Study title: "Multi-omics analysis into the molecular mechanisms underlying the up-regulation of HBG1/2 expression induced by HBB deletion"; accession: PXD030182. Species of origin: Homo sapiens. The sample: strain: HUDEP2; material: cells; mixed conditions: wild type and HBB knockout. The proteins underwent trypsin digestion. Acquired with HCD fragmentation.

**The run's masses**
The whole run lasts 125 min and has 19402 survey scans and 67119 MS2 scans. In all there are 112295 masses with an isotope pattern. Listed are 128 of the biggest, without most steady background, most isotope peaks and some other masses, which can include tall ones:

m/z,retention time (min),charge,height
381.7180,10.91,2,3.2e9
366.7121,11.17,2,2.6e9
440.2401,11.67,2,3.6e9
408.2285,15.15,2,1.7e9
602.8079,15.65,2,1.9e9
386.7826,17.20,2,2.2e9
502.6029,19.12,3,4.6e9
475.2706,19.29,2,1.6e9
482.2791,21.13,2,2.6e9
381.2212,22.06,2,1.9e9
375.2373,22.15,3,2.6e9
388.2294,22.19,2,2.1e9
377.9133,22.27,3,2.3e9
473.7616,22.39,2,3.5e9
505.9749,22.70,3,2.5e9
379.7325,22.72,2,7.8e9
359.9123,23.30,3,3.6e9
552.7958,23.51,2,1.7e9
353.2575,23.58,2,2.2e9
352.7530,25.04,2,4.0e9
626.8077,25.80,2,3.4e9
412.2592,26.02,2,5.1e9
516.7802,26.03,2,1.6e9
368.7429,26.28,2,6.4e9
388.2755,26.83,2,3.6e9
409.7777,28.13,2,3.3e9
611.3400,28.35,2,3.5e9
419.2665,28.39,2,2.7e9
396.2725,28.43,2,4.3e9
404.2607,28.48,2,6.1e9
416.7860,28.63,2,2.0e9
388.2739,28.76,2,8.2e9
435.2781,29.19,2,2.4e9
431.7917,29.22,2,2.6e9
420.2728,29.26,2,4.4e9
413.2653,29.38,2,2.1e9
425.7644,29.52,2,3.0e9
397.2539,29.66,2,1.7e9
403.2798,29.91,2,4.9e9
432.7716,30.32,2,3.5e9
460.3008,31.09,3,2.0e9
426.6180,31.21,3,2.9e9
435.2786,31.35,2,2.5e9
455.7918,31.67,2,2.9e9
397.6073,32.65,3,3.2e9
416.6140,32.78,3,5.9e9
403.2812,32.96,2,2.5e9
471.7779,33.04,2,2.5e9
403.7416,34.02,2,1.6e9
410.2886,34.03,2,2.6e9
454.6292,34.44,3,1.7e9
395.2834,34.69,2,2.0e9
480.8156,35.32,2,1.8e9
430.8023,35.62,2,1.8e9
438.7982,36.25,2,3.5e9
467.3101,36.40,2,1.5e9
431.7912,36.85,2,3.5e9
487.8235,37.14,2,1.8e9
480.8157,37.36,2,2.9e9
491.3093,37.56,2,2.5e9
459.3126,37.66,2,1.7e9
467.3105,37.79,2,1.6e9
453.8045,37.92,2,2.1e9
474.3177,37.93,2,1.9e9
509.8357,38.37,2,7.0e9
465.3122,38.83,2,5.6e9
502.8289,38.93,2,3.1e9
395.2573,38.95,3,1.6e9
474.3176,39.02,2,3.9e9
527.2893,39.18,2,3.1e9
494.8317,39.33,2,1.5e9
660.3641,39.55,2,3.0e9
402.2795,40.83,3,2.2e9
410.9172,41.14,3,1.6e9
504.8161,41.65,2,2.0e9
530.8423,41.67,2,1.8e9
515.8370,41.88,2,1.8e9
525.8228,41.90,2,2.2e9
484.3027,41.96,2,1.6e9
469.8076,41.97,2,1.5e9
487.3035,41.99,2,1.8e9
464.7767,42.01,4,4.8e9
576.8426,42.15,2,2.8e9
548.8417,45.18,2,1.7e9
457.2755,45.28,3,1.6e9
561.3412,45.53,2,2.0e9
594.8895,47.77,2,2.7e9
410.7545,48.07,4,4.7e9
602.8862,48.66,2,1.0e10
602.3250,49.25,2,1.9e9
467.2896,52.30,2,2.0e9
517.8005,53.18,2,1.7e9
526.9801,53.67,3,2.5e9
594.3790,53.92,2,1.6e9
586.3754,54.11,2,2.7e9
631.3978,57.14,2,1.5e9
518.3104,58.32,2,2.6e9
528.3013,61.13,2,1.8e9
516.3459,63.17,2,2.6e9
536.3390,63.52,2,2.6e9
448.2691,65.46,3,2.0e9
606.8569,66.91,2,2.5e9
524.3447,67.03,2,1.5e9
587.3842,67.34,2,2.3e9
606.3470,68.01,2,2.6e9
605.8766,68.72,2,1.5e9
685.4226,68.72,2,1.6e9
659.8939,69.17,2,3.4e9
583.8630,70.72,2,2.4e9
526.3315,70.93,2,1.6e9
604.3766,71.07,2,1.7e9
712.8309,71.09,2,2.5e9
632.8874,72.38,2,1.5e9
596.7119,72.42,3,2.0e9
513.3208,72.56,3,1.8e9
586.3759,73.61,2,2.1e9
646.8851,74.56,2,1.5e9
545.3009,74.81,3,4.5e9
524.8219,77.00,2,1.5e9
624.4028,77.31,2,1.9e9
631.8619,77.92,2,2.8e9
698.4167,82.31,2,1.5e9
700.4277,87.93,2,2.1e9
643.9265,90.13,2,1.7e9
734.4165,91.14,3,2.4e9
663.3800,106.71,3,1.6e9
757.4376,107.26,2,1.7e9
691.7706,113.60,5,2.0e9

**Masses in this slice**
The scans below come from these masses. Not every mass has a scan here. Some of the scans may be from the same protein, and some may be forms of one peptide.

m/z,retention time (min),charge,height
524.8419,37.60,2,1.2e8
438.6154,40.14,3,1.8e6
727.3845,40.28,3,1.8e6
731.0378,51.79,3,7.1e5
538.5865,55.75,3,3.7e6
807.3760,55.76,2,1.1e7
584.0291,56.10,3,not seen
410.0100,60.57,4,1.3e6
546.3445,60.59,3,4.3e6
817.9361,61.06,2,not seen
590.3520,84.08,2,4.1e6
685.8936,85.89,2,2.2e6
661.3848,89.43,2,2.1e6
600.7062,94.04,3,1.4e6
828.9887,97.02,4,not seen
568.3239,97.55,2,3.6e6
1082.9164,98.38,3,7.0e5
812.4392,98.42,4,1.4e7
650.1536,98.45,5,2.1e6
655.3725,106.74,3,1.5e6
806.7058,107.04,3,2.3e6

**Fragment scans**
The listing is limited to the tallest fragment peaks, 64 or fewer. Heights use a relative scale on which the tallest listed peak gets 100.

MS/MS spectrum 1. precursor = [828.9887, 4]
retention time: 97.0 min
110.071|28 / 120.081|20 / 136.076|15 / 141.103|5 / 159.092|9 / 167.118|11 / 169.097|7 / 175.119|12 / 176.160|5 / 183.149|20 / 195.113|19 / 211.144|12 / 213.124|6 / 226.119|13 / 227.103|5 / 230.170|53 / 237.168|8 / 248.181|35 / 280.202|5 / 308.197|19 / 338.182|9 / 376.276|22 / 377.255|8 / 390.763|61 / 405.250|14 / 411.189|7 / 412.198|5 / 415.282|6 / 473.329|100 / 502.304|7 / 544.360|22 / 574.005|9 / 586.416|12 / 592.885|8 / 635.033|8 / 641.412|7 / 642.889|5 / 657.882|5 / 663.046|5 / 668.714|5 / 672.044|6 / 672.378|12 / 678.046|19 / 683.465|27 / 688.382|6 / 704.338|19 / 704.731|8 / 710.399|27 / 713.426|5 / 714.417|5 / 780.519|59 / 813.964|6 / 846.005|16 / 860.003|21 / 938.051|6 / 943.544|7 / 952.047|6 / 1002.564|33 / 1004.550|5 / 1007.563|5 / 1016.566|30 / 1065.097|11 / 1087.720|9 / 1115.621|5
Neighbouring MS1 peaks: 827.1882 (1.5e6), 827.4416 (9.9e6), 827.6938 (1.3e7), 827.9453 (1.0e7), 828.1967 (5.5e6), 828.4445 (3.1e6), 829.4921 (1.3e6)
Rank 1: [TMT6plex]-SGNTDK[TMT6plex]PRPPPLPSEPPPPLPPLPK[TMT6plex] (confident, 99%)
Peak identities: 376.28 y1; 473.33 y2; 237.17 y2++; 586.42 y3; 683.47 y4; 780.52 y5; 390.76 y5++; 1087.72 y8; 544.36 y8++; 592.89 y9++; 641.41 y10++; 704.34 b5; 657.88 b8++; 860.00 b12++; 952.05 b14++; 635.03 b14+++; 1016.57 b15++; 678.05 b15+++; 1065.10 b16++; 710.40 b16+++; 846.01 y14-NH3++; 1007.56 b15-H2O++; 167.12 int(PP-CO); 183.15 int(PL-CO); 195.11 int(PP); 211.14 int(PL); 227.10 int(EP); 308.20 int(PPL); 405.25 int(PPPL); 411.19 int(PSEP); 502.30 int(PPPLP); 688.38 int(NTDK[TMT6plex]); 230.17 cleaved tag

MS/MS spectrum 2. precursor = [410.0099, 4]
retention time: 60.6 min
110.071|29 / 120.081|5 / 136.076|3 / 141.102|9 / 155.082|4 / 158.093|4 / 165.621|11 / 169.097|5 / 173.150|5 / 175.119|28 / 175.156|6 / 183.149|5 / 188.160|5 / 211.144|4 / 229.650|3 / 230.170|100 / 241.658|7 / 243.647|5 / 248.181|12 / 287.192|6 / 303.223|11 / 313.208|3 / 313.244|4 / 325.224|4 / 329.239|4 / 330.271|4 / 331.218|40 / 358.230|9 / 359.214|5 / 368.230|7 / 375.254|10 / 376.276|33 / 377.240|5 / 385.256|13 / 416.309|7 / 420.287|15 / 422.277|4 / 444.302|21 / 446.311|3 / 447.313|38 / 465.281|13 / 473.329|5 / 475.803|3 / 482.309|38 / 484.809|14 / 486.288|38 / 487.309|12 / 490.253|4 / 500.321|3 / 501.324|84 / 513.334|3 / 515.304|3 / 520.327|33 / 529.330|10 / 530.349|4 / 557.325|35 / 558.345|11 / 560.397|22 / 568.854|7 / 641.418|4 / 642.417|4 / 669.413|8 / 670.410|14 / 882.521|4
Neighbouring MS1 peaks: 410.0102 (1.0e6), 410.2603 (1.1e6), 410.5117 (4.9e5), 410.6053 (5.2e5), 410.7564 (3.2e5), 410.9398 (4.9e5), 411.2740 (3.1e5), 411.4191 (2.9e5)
Rank 1: [TMT6plex]-TLGPAEK[TMT6plex]PPLR (confident, 99%)
Peak identities: 175.12 y1; 385.26 y3; 482.31 y4; 241.66 y4++; 420.29 y5++; 484.81 y6++; 520.33 y7++; 568.85 y8++; 331.22 b1; 444.30 b2; 501.32 b3; 669.41 b5; 158.09 y1-NH3; 368.23 y3-NH3; 465.28 y4-NH3; 475.80 y6-H2O++; 303.22 a1; 416.31 a2; 473.33 a3; 641.42 a5; 141.10 int(PA-CO); 155.08 int(GP); 169.10 int(PA); 183.15 int(PL-CO); 211.14 int(PL); 487.31 int(EK[TMT6plex]); 558.35 int(AEK[TMT6plex]); 230.17 cleaved tag

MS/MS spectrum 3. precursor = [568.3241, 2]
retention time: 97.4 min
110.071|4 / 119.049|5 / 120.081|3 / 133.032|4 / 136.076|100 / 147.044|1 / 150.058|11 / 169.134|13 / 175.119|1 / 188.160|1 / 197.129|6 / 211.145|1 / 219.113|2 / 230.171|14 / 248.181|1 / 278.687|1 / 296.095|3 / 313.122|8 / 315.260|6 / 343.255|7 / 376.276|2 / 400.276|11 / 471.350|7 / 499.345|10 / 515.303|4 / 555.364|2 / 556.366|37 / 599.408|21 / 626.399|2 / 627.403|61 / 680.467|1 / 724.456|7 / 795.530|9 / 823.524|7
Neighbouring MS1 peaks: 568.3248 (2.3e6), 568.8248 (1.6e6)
Rank 1: [TMT6plex]-IGVGAPVYM (confident, 99%)
Peak identities: 150.06 y1; 313.12 y2; 343.26 b1; 400.28 b2; 499.35 b3; 556.37 b4; 627.40 b5; 724.46 b6; 823.52 b7; 315.26 a1; 471.35 a3; 599.41 a5; 795.53 a7; 169.13 int(PV-CO); 197.13 int(PV); 136.08 imm(Y); 230.17 cleaved tag

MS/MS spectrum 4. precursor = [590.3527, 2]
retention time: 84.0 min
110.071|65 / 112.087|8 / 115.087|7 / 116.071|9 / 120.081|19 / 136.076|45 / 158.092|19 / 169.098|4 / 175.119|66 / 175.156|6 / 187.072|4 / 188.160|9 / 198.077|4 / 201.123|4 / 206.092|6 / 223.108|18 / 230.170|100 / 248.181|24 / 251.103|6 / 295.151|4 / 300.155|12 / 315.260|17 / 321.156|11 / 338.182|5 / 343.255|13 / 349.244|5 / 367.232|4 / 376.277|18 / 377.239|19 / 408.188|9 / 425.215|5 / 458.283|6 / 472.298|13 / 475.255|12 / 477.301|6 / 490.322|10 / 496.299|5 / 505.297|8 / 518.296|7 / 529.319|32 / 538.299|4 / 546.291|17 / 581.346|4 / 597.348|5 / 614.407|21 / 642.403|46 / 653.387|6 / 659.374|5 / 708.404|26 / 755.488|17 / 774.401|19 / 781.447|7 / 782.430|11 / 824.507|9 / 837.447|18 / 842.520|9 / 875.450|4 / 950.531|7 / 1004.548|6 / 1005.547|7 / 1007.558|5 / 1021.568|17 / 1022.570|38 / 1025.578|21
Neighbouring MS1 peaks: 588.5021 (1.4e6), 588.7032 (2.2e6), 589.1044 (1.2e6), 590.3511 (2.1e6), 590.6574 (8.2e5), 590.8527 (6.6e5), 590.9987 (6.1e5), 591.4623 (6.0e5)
Rank 1: [TMT6plex]-IEGLISYR (confident, 99%)
Peak identities: 175.12 y1; 338.18 y2; 425.22 y3; 538.30 y4; 708.40 y6; 837.45 y7; 343.26 b1; 472.30 b2; 529.32 b3; 642.40 b4; 755.49 b5; 842.52 b6; 158.09 y1-NH3; 321.16 y2-NH3; 408.19 y3-NH3; 824.51 b6-H2O; 315.26 a1; 614.41 a4; 581.35 prec-H2O++; 300.16 int(EGL); 112.09 imm(R-NH3); 136.08 imm(Y); 230.17 cleaved tag

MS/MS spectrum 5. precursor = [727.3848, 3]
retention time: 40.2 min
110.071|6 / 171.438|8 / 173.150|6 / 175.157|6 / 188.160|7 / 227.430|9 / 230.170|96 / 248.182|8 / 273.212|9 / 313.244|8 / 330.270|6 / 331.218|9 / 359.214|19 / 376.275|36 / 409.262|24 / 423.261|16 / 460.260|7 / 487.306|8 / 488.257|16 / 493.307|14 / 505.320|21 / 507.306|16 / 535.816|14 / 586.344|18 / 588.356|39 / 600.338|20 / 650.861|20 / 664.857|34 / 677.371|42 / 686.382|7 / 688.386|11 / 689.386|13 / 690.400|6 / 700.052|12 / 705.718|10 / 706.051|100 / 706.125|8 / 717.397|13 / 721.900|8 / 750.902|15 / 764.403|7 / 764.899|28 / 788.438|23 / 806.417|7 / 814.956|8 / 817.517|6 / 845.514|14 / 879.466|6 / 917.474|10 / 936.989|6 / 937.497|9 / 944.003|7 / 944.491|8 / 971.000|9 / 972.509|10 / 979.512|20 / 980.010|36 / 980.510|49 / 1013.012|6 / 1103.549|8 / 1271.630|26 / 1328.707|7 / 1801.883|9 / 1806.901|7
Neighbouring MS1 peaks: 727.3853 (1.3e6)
Rank 1: [TMT6plex]-EEK[TMT6plex]PAGEEAEM[Oxidation]EK[TMT6plex] (confident, 99%)
Peak identities: 376.28 y1; 505.32 y2; 359.21 b1; 488.26 b2; 845.51 b3; 423.26 b3++; 507.31 b5++; 535.82 b6++; 600.34 b7++; 1328.71 b8; 664.86 b8++; 764.90 b10++; 487.31 y2-H2O; 588.36 y3-CH4SO; 717.40 y4-CH4SO; 788.44 y5-CH4SO; 917.47 y6-CH4SO; 1103.55 y8-CH4SO; 1271.63 y10-CH4SO; 331.22 a1; 460.26 a2; 817.52 a3; 706.05 prec-CH4SO+++; 230.17 cleaved tag

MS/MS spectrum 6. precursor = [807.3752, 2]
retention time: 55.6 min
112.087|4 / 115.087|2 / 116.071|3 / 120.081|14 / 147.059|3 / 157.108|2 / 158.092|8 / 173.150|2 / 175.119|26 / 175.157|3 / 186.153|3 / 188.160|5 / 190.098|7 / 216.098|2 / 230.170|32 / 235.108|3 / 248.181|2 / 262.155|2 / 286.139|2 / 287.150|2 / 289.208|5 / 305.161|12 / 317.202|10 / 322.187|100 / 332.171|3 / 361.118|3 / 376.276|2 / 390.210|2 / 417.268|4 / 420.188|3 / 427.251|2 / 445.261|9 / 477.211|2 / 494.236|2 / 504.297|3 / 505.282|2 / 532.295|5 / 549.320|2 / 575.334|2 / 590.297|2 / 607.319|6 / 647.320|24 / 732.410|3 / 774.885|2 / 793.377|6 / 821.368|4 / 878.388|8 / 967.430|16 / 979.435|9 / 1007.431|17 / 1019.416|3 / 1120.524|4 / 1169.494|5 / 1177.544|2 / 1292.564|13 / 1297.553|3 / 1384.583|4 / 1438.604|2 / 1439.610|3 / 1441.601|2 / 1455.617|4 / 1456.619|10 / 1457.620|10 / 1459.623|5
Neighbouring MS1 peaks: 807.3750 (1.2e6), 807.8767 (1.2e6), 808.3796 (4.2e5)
Rank 1: [+229.1629]-SQSDC[+71.0371]GELGDFR (probable, 90%)
Peak identities: 175.12 y1; 322.19 y2; 494.24 y4; 607.32 y5; 793.38 y7; 967.43 y8; 1169.49 y10; 1297.55 y11; 317.20 b1; 445.26 b2; 532.30 b3; 647.32 b4; 821.37 b5; 878.39 b6; 1007.43 b7; 1120.52 b8; 1177.54 b9; 1292.56 b10; 157.11 y1-H2O; 158.09 y1-NH3; 305.16 y2-NH3; 420.19 y3-NH3; 477.21 y4-NH3; 590.30 y5-NH3; 427.25 b2-H2O; 289.21 a1; 417.27 a2; 504.30 a3; 979.44 a7; 216.10 int(QS); 286.14 int(LGD); 361.12 int(C[+71.0371]GE); 112.09 imm(R-NH3); 120.08 imm(F); 230.17 cleaved tag

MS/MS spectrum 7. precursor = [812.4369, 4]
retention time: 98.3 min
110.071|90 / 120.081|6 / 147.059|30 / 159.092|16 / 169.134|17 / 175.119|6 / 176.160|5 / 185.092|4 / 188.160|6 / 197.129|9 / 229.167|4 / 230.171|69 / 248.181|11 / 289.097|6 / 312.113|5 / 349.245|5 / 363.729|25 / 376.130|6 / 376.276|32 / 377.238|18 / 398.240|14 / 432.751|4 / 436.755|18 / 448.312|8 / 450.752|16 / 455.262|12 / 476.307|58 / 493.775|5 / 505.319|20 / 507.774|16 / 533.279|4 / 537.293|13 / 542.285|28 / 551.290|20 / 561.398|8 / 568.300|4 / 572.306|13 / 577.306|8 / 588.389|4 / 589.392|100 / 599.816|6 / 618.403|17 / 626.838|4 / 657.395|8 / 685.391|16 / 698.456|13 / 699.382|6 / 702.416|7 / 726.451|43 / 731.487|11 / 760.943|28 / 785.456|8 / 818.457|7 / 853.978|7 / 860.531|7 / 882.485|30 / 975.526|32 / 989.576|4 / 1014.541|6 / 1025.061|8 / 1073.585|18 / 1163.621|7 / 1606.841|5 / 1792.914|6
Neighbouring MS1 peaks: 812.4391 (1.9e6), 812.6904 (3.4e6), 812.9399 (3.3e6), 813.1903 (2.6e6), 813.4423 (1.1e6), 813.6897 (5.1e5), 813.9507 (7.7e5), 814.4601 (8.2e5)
Rank 1: [+229.1629]-FVIHC[+71.0371]NSPVWGADK[+229.1629]C[+71.0371]EELLEK[+229.1629] (probable, 90%)
Peak identities: 376.28 y1; 505.32 y2; 618.40 y3; 731.49 y4; 860.53 y5; 989.58 y6; 1163.62 y7; 760.94 y8++; 818.46 y9++; 853.98 y10++; 882.49 y11++; 975.53 y12++; 1025.06 y13++; 1073.59 y14++; 377.24 b1; 476.31 b2; 589.39 b3; 726.45 b4; 363.73 b4++; 450.75 b5++; 1014.54 b6; 507.77 b6++; 551.29 b7++; 599.82 b8++; 542.29 b7-H2O++; 349.25 a1; 448.31 a2; 561.40 a3; 698.46 a4; 169.13 int(PV-CO); 185.09 int(SP); 197.13 int(PV); 289.10 int(C[+71.0371]N); 312.11 int(HC[+71.0371]); 376.13 int(C[+71.0371]NS); 110.07 imm(H); 120.08 imm(F); 159.09 imm(W); 230.17 cleaved tag

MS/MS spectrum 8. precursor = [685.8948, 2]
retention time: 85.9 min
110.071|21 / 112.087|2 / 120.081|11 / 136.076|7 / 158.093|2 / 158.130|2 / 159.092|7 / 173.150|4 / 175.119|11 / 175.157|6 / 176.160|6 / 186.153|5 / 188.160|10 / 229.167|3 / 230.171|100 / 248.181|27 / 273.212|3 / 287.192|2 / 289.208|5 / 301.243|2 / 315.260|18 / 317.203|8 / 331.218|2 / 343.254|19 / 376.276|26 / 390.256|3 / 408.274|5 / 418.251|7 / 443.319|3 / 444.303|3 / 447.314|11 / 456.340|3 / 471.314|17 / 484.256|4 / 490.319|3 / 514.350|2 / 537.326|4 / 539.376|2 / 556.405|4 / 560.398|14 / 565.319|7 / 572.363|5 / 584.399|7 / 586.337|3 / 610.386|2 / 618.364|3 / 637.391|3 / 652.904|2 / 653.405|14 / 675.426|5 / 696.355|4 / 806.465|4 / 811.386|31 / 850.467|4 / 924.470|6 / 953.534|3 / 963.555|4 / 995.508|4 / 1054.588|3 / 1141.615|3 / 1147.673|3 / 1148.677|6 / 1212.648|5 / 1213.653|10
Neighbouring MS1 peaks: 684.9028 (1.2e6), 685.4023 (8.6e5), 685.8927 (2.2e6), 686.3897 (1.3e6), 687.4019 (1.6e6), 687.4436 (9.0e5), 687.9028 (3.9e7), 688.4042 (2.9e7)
Rank 1: [TMT6plex]-STFMDLAK[TMT6plex] (confident, 99%)
Peak identities: 376.28 y1; 447.31 y2; 560.40 y3; 675.43 y4; 806.47 y5; 953.53 y6; 1054.59 y7; 317.20 b1; 418.25 b2; 565.32 b3; 696.36 b4; 811.39 b5; 924.47 b6; 995.51 b7; 289.21 a1; 390.26 a2; 537.33 a3; 120.08 imm(F); 230.17 cleaved tag

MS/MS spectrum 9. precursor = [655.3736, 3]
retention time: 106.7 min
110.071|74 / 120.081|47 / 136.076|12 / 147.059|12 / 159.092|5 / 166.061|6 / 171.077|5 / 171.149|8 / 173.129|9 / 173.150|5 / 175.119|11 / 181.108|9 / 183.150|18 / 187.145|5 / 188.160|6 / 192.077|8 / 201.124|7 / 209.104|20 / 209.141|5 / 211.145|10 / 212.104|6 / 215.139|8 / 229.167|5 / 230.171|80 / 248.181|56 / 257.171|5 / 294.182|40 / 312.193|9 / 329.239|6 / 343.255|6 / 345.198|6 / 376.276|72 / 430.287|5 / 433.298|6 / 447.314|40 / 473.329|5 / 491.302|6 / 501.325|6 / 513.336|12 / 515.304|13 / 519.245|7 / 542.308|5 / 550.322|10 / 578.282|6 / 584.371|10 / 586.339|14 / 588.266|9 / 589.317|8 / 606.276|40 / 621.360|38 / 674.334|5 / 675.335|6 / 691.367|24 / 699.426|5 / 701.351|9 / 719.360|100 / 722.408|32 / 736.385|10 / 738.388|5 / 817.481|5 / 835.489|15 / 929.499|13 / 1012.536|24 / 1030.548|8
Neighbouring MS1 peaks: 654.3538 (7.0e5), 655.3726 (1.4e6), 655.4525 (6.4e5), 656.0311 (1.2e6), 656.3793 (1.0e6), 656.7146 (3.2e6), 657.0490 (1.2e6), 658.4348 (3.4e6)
Rank 1: [+229.1629]-DC[+71.0371]SLPLTVLTC[+71.0371]AK[+229.1629] (probable, 90%)
Peak identities: 376.28 y1; 447.31 y2; 621.36 y3; 722.41 y4; 835.49 y5; 345.20 b1; 519.25 b2; 606.28 b3; 719.36 b4; 929.50 b6; 1030.55 b7; 430.29 y2-NH3; 817.48 y5-H2O; 588.27 b3-H2O; 701.35 b4-H2O; 1012.54 b7-H2O; 578.28 a3; 691.37 a4; 294.18 int(PLT-H2O); 312.19 int(PLT); 230.17 cleaved tag

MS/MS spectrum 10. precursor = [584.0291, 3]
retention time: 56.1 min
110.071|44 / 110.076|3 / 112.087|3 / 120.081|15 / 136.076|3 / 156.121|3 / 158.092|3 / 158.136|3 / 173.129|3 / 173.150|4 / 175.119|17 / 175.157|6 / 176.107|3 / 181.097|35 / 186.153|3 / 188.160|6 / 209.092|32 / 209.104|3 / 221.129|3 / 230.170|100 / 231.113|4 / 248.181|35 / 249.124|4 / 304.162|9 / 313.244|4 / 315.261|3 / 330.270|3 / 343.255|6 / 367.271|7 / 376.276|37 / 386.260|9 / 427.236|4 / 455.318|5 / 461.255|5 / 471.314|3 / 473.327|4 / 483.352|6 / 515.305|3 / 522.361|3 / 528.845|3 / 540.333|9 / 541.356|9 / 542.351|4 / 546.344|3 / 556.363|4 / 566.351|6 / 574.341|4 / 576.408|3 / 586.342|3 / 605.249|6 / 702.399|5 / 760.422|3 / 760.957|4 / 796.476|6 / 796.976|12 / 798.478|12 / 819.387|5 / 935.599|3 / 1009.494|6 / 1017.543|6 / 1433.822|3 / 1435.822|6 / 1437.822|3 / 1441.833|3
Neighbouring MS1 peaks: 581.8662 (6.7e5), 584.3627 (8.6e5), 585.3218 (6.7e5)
Rank 1: [TMT6plex]-GSSIQLSDK[TMT6plex]K[TMT6plex] (probable, 90%)
Peak identities: 376.28 y1; 367.27 y2++; 935.60 y4; 461.26 b3; 574.34 b4; 702.40 b5; 1017.54 b8; 546.34 a4; 230.17 cleaved tag

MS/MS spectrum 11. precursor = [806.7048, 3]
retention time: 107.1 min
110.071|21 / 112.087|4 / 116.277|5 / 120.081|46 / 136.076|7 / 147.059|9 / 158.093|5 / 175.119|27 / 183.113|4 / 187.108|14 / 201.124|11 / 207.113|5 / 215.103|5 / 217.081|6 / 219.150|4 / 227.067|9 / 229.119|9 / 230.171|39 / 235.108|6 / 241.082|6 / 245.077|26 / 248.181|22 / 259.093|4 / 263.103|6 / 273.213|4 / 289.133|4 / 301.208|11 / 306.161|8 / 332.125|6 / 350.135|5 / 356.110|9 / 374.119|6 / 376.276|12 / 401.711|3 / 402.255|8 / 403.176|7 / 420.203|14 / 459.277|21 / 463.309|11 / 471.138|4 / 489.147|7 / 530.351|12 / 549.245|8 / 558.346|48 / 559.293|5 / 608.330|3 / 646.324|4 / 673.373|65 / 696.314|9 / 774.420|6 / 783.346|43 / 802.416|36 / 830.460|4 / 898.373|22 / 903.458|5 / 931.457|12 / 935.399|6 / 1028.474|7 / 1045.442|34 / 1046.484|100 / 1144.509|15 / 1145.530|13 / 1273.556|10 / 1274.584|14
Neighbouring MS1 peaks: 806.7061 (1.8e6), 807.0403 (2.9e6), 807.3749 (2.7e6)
Rank 1: [TMT6plex]-ATGVDEEDVEVFDSFENMR (confident, 99%)
Peak identities: 175.12 y1; 306.16 y2; 420.20 y3; 549.25 y4; 696.31 y5; 783.35 y6; 898.37 y7; 1045.44 y8; 1144.51 y9; 1273.56 y10; 301.21 b1; 402.26 b2; 459.28 b3; 558.35 b4; 673.37 b5; 802.42 b6; 931.46 b7; 1046.48 b8; 158.09 y1-NH3; 289.13 y2-NH3; 403.18 y3-NH3; 1028.47 b8-H2O; 273.21 a1; 530.35 a4; 774.42 a6; 903.46 a7; 187.11 int(VD-CO); 201.12 int(VE-CO); 207.11 int(SF-CO); 215.10 int(VD); 217.08 int(DE-CO); 227.07 int(DE-H2O); 229.12 int(VE); 235.11 int(SF); 241.08 int(EE-H2O); 245.08 int(DE); 259.09 int(EE); 263.10 int(FD); 332.13 int(FDS-H2O); 350.14 int(FDS); 356.11 int(DEE-H2O); 374.12 int(DEE); 489.15 int(DEED); 112.09 imm(R-NH3); 120.08 imm(F); 230.17 cleaved tag

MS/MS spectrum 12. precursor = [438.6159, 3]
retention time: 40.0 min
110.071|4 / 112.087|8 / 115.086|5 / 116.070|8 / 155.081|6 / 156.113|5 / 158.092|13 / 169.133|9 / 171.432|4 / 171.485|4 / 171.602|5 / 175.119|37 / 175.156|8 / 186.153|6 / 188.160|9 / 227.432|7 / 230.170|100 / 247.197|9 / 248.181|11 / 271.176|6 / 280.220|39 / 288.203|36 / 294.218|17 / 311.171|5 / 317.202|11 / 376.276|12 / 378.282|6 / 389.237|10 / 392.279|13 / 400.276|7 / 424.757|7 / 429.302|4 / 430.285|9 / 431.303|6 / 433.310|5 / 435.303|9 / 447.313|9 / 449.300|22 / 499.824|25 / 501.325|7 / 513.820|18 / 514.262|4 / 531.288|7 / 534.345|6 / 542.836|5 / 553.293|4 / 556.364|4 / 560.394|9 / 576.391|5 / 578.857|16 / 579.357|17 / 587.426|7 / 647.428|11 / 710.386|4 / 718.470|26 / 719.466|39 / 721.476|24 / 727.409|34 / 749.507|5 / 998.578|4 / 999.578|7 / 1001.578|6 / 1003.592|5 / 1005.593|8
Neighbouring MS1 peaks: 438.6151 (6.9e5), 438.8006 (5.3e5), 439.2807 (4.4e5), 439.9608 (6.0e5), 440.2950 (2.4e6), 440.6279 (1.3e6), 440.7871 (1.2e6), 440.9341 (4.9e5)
Rank 1: [TMT6plex]-K[TMT6plex]PVNELR (probable, 90%)
Peak identities: 175.12 y1; 288.20 y2; 531.29 y4; 727.41 y6; 587.43 b1; 294.22 b1++; 392.28 b3++; 449.30 b4++; 513.82 b5++; 158.09 y1-NH3; 271.18 y2-NH3; 514.26 y4-NH3; 710.39 y6-NH3; 311.17 int(PVN); 112.09 imm(R-NH3); 230.17 cleaved tag

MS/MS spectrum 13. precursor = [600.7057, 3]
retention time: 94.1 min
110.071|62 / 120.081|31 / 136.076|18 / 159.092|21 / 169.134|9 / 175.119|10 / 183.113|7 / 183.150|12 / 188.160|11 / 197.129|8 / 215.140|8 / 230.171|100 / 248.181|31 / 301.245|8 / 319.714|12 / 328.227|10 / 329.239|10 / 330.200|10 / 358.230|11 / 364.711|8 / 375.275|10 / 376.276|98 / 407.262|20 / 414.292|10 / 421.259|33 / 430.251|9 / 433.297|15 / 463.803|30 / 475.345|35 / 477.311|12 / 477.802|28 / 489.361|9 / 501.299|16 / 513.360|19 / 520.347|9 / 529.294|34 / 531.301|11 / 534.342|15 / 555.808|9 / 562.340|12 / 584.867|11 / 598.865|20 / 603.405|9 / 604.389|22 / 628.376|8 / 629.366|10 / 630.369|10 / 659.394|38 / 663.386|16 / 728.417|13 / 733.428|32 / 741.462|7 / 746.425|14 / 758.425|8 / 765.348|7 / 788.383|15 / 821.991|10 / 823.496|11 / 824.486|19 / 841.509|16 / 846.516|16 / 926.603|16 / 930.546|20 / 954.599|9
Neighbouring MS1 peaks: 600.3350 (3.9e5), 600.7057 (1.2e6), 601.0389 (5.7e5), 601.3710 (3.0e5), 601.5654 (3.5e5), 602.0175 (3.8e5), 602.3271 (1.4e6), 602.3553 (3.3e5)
Rank 1: [TMT6plex]-SRPIASILEEVK[TMT6plex] (confident, 99%)
Peak identities: 376.28 y1; 475.35 y2; 604.39 y3; 733.43 y4; 846.52 y5; 841.51 b6; 421.26 b6++; 954.60 b7; 477.80 b7++; 534.34 b8++; 598.87 b9++; 663.39 b10++; 823.50 b6-H2O; 824.49 b6-NH3; 926.60 a7; 230.17 cleaved tag
Likely co-fragmented peptide: [TMT6plex]-TQSLSLAVIPEGK[TMT6plex]/3 at m/z 601.03, with 433.30 y2; 562.34 y3; 659.39 b4; 746.43 b5; 930.55 b7

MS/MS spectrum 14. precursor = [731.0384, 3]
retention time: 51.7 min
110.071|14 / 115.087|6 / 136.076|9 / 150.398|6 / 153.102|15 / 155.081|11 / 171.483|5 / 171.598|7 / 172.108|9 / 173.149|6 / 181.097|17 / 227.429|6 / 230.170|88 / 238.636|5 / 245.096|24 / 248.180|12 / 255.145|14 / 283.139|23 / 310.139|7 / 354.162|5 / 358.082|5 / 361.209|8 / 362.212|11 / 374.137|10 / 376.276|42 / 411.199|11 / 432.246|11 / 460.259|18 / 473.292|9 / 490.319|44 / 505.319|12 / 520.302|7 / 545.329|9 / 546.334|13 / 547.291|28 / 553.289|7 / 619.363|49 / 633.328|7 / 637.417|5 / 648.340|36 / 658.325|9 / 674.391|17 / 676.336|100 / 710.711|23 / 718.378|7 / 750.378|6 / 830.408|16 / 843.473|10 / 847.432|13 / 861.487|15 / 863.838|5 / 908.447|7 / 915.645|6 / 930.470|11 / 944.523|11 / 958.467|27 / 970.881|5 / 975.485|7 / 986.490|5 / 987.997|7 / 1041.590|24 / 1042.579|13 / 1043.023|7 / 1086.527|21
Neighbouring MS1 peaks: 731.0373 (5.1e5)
Rank 1: [TMT6plex]-TESEPGQQPM[Oxidation]ELENK[TMT6plex] (confident, 99%)
Peak identities: 376.28 y1; 490.32 y2; 619.36 y3; 861.49 y5; 553.29 y7++; 460.26 b2; 547.29 b3; 676.34 b4; 830.41 b6; 958.47 b7; 1086.53 b8; 473.29 y2-NH3; 843.47 y5-H2O; 944.52 y6-CH4SO; 658.33 b4-H2O; 648.34 a4; 930.47 a7; 283.14 int(PGQ); 374.14 int(PM[Oxidation]E); 411.20 int(PGQQ); 230.17 cleaved tag

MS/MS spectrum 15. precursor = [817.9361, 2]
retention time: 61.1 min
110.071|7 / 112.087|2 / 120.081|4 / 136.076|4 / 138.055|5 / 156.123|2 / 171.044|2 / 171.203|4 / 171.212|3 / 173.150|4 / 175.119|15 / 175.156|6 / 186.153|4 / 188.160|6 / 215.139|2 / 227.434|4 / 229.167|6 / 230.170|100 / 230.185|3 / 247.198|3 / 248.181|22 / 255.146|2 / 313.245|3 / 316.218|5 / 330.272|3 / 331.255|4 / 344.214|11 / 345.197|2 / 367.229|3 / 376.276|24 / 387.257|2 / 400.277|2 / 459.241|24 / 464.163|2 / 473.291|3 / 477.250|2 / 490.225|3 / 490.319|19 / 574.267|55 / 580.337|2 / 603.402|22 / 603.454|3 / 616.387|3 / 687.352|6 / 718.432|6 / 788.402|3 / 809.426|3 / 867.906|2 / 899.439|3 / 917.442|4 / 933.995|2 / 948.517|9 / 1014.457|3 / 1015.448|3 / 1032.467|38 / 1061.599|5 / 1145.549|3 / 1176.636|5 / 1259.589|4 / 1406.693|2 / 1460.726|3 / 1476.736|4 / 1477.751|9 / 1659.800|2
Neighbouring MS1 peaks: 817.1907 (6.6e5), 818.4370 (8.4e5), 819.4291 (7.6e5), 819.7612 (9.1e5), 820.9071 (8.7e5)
Rank 1: [TMT6plex]-NDDIETDINK[TMT6plex] (confident, 99%)
Peak identities: 376.28 y1; 490.32 y2; 603.40 y3; 718.43 y4; 948.52 y6; 1061.60 y7; 1176.64 y8; 344.21 b1; 459.24 b2; 574.27 b3; 687.35 b4; 917.44 b6; 1032.47 b7; 1145.55 b8; 1259.59 b9; 473.29 y2-NH3; 899.44 b6-H2O; 1014.46 b7-H2O; 1015.45 b7-NH3; 316.22 a1; 809.43 prec-NH3++; 230.17 cleaved tag

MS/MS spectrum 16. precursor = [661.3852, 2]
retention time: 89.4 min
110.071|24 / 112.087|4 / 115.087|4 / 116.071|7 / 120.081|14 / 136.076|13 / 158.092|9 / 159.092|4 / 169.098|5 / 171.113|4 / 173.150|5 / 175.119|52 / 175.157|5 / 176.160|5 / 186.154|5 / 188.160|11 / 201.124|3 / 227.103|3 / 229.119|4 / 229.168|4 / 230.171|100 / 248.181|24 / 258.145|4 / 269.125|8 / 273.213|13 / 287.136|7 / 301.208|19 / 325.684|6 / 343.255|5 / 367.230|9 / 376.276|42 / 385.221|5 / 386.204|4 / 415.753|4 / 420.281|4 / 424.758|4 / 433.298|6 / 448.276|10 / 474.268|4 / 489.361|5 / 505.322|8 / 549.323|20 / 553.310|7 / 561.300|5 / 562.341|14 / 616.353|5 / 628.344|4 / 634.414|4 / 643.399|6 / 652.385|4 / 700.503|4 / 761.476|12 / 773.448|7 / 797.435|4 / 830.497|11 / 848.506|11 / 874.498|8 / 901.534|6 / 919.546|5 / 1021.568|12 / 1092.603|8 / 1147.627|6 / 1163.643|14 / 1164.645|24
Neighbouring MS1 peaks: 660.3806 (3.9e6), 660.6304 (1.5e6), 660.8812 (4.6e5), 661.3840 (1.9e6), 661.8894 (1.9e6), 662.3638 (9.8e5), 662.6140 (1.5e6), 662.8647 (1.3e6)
Rank 1: [TMT6plex]-AFTLVSAVER (confident, 99%)
Peak identities: 175.12 y1; 474.27 y4; 561.30 y5; 773.45 y7; 874.50 y8; 1021.57 y9; 301.21 b1; 448.28 b2; 549.32 b3; 761.48 b5; 848.51 b6; 919.55 b7; 158.09 y1-NH3; 287.14 y2-NH3; 385.22 y3-H2O; 386.20 y3-NH3; 830.50 b6-H2O; 901.53 b7-H2O; 273.21 a1; 420.28 a2; 652.39 prec-H2O++; 258.15 int(VSA); 112.09 imm(R-NH3); 120.08 imm(F); 230.17 cleaved tag

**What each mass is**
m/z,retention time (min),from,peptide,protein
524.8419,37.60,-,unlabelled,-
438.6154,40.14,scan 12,[TMT6plex]-K[TMT6plex]PVNELR,TGFBRAP1
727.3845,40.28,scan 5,[TMT6plex]-EEK[TMT6plex]PAGEEAEM[Oxidation]EK[TMT6plex],RCSD1
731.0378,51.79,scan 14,[TMT6plex]-TESEPGQQPM[Oxidation]ELENK[TMT6plex],FASTKD5
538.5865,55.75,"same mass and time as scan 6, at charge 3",[+229.1629]-SQSDC[+71.0371]GELGDFR,RCSD1
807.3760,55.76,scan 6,[+229.1629]-SQSDC[+71.0371]GELGDFR,RCSD1
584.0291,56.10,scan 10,[TMT6plex]-GSSIQLSDK[TMT6plex]K[TMT6plex],TGFBRAP1
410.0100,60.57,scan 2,[TMT6plex]-TLGPAEK[TMT6plex]PPLR,RCSD1
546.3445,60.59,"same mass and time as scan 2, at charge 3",[TMT6plex]-TLGPAEK[TMT6plex]PPLR,RCSD1
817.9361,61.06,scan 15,[TMT6plex]-NDDIETDINK[TMT6plex],AGTPBP1
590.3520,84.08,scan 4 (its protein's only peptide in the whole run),[TMT6plex]-IEGLISYR,SLC30A5 (rests on one peptide)
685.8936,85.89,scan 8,[TMT6plex]-STFMDLAK[TMT6plex],AGTPBP1
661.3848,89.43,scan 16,[TMT6plex]-AFTLVSAVER,TGFBRAP1
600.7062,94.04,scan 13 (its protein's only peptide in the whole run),[TMT6plex]-SRPIASILEEVK[TMT6plex],CDK5RAP1 (rests on one peptide)
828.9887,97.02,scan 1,[TMT6plex]-SGNTDK[TMT6plex]PRPPPLPSEPPPPLPPLPK[TMT6plex],CCNT1
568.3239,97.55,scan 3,[TMT6plex]-IGVGAPVYM,MACROH2A1
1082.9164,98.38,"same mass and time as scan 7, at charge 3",[+229.1629]-FVIHC[+71.0371]NSPVWGADK[+229.1629]C[+71.0371]EELLEK[+229.1629],MACROH2A1
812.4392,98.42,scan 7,[+229.1629]-FVIHC[+71.0371]NSPVWGADK[+229.1629]C[+71.0371]EELLEK[+229.1629],MACROH2A1
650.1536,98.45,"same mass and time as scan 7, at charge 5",[+229.1629]-FVIHC[+71.0371]NSPVWGADK[+229.1629]C[+71.0371]EELLEK[+229.1629],MACROH2A1
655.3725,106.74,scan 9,[+229.1629]-DC[+71.0371]SLPLTVLTC[+71.0371]AK[+229.1629],AGTPBP1
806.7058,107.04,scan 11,[TMT6plex]-ATGVDEEDVEVFDSFENMR,FASTKD5

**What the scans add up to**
- Scans 2, 5 and 6: 3 peptides of CapZ-interacting protein (RCSD1, Q6JBY9). These scans cover residues 177-188, 230-240 and 301-313 of its 416 residues.
- Scans 3 and 7: 2 peptides of Core histone macro-H2A.1 (MACROH2A1, O75367). These scans cover residues 41-49 and 269-289 of its 369 residues.
- Scans 8, 9 and 15: 3 peptides of Cytosolic carboxypeptidase 1 (AGTPBP1, Q9UPW5). These scans cover residues 396-405, 492-499 and 557-569 of its 1226 residues.
- Scans 10, 12 and 16: 3 peptides of Transforming growth factor-beta receptor-associated protein 1 (TGFBRAP1, Q8WUH2). These scans cover residues 6-15, 77-83 and 807-816 of its 860 residues.
- Scans 11 and 14: 2 peptides of FAST kinase domain-containing protein 5, mitochondrial (FASTKD5, Q7L8L6). These scans cover residues 98-116 and 646-660 of its 764 residues.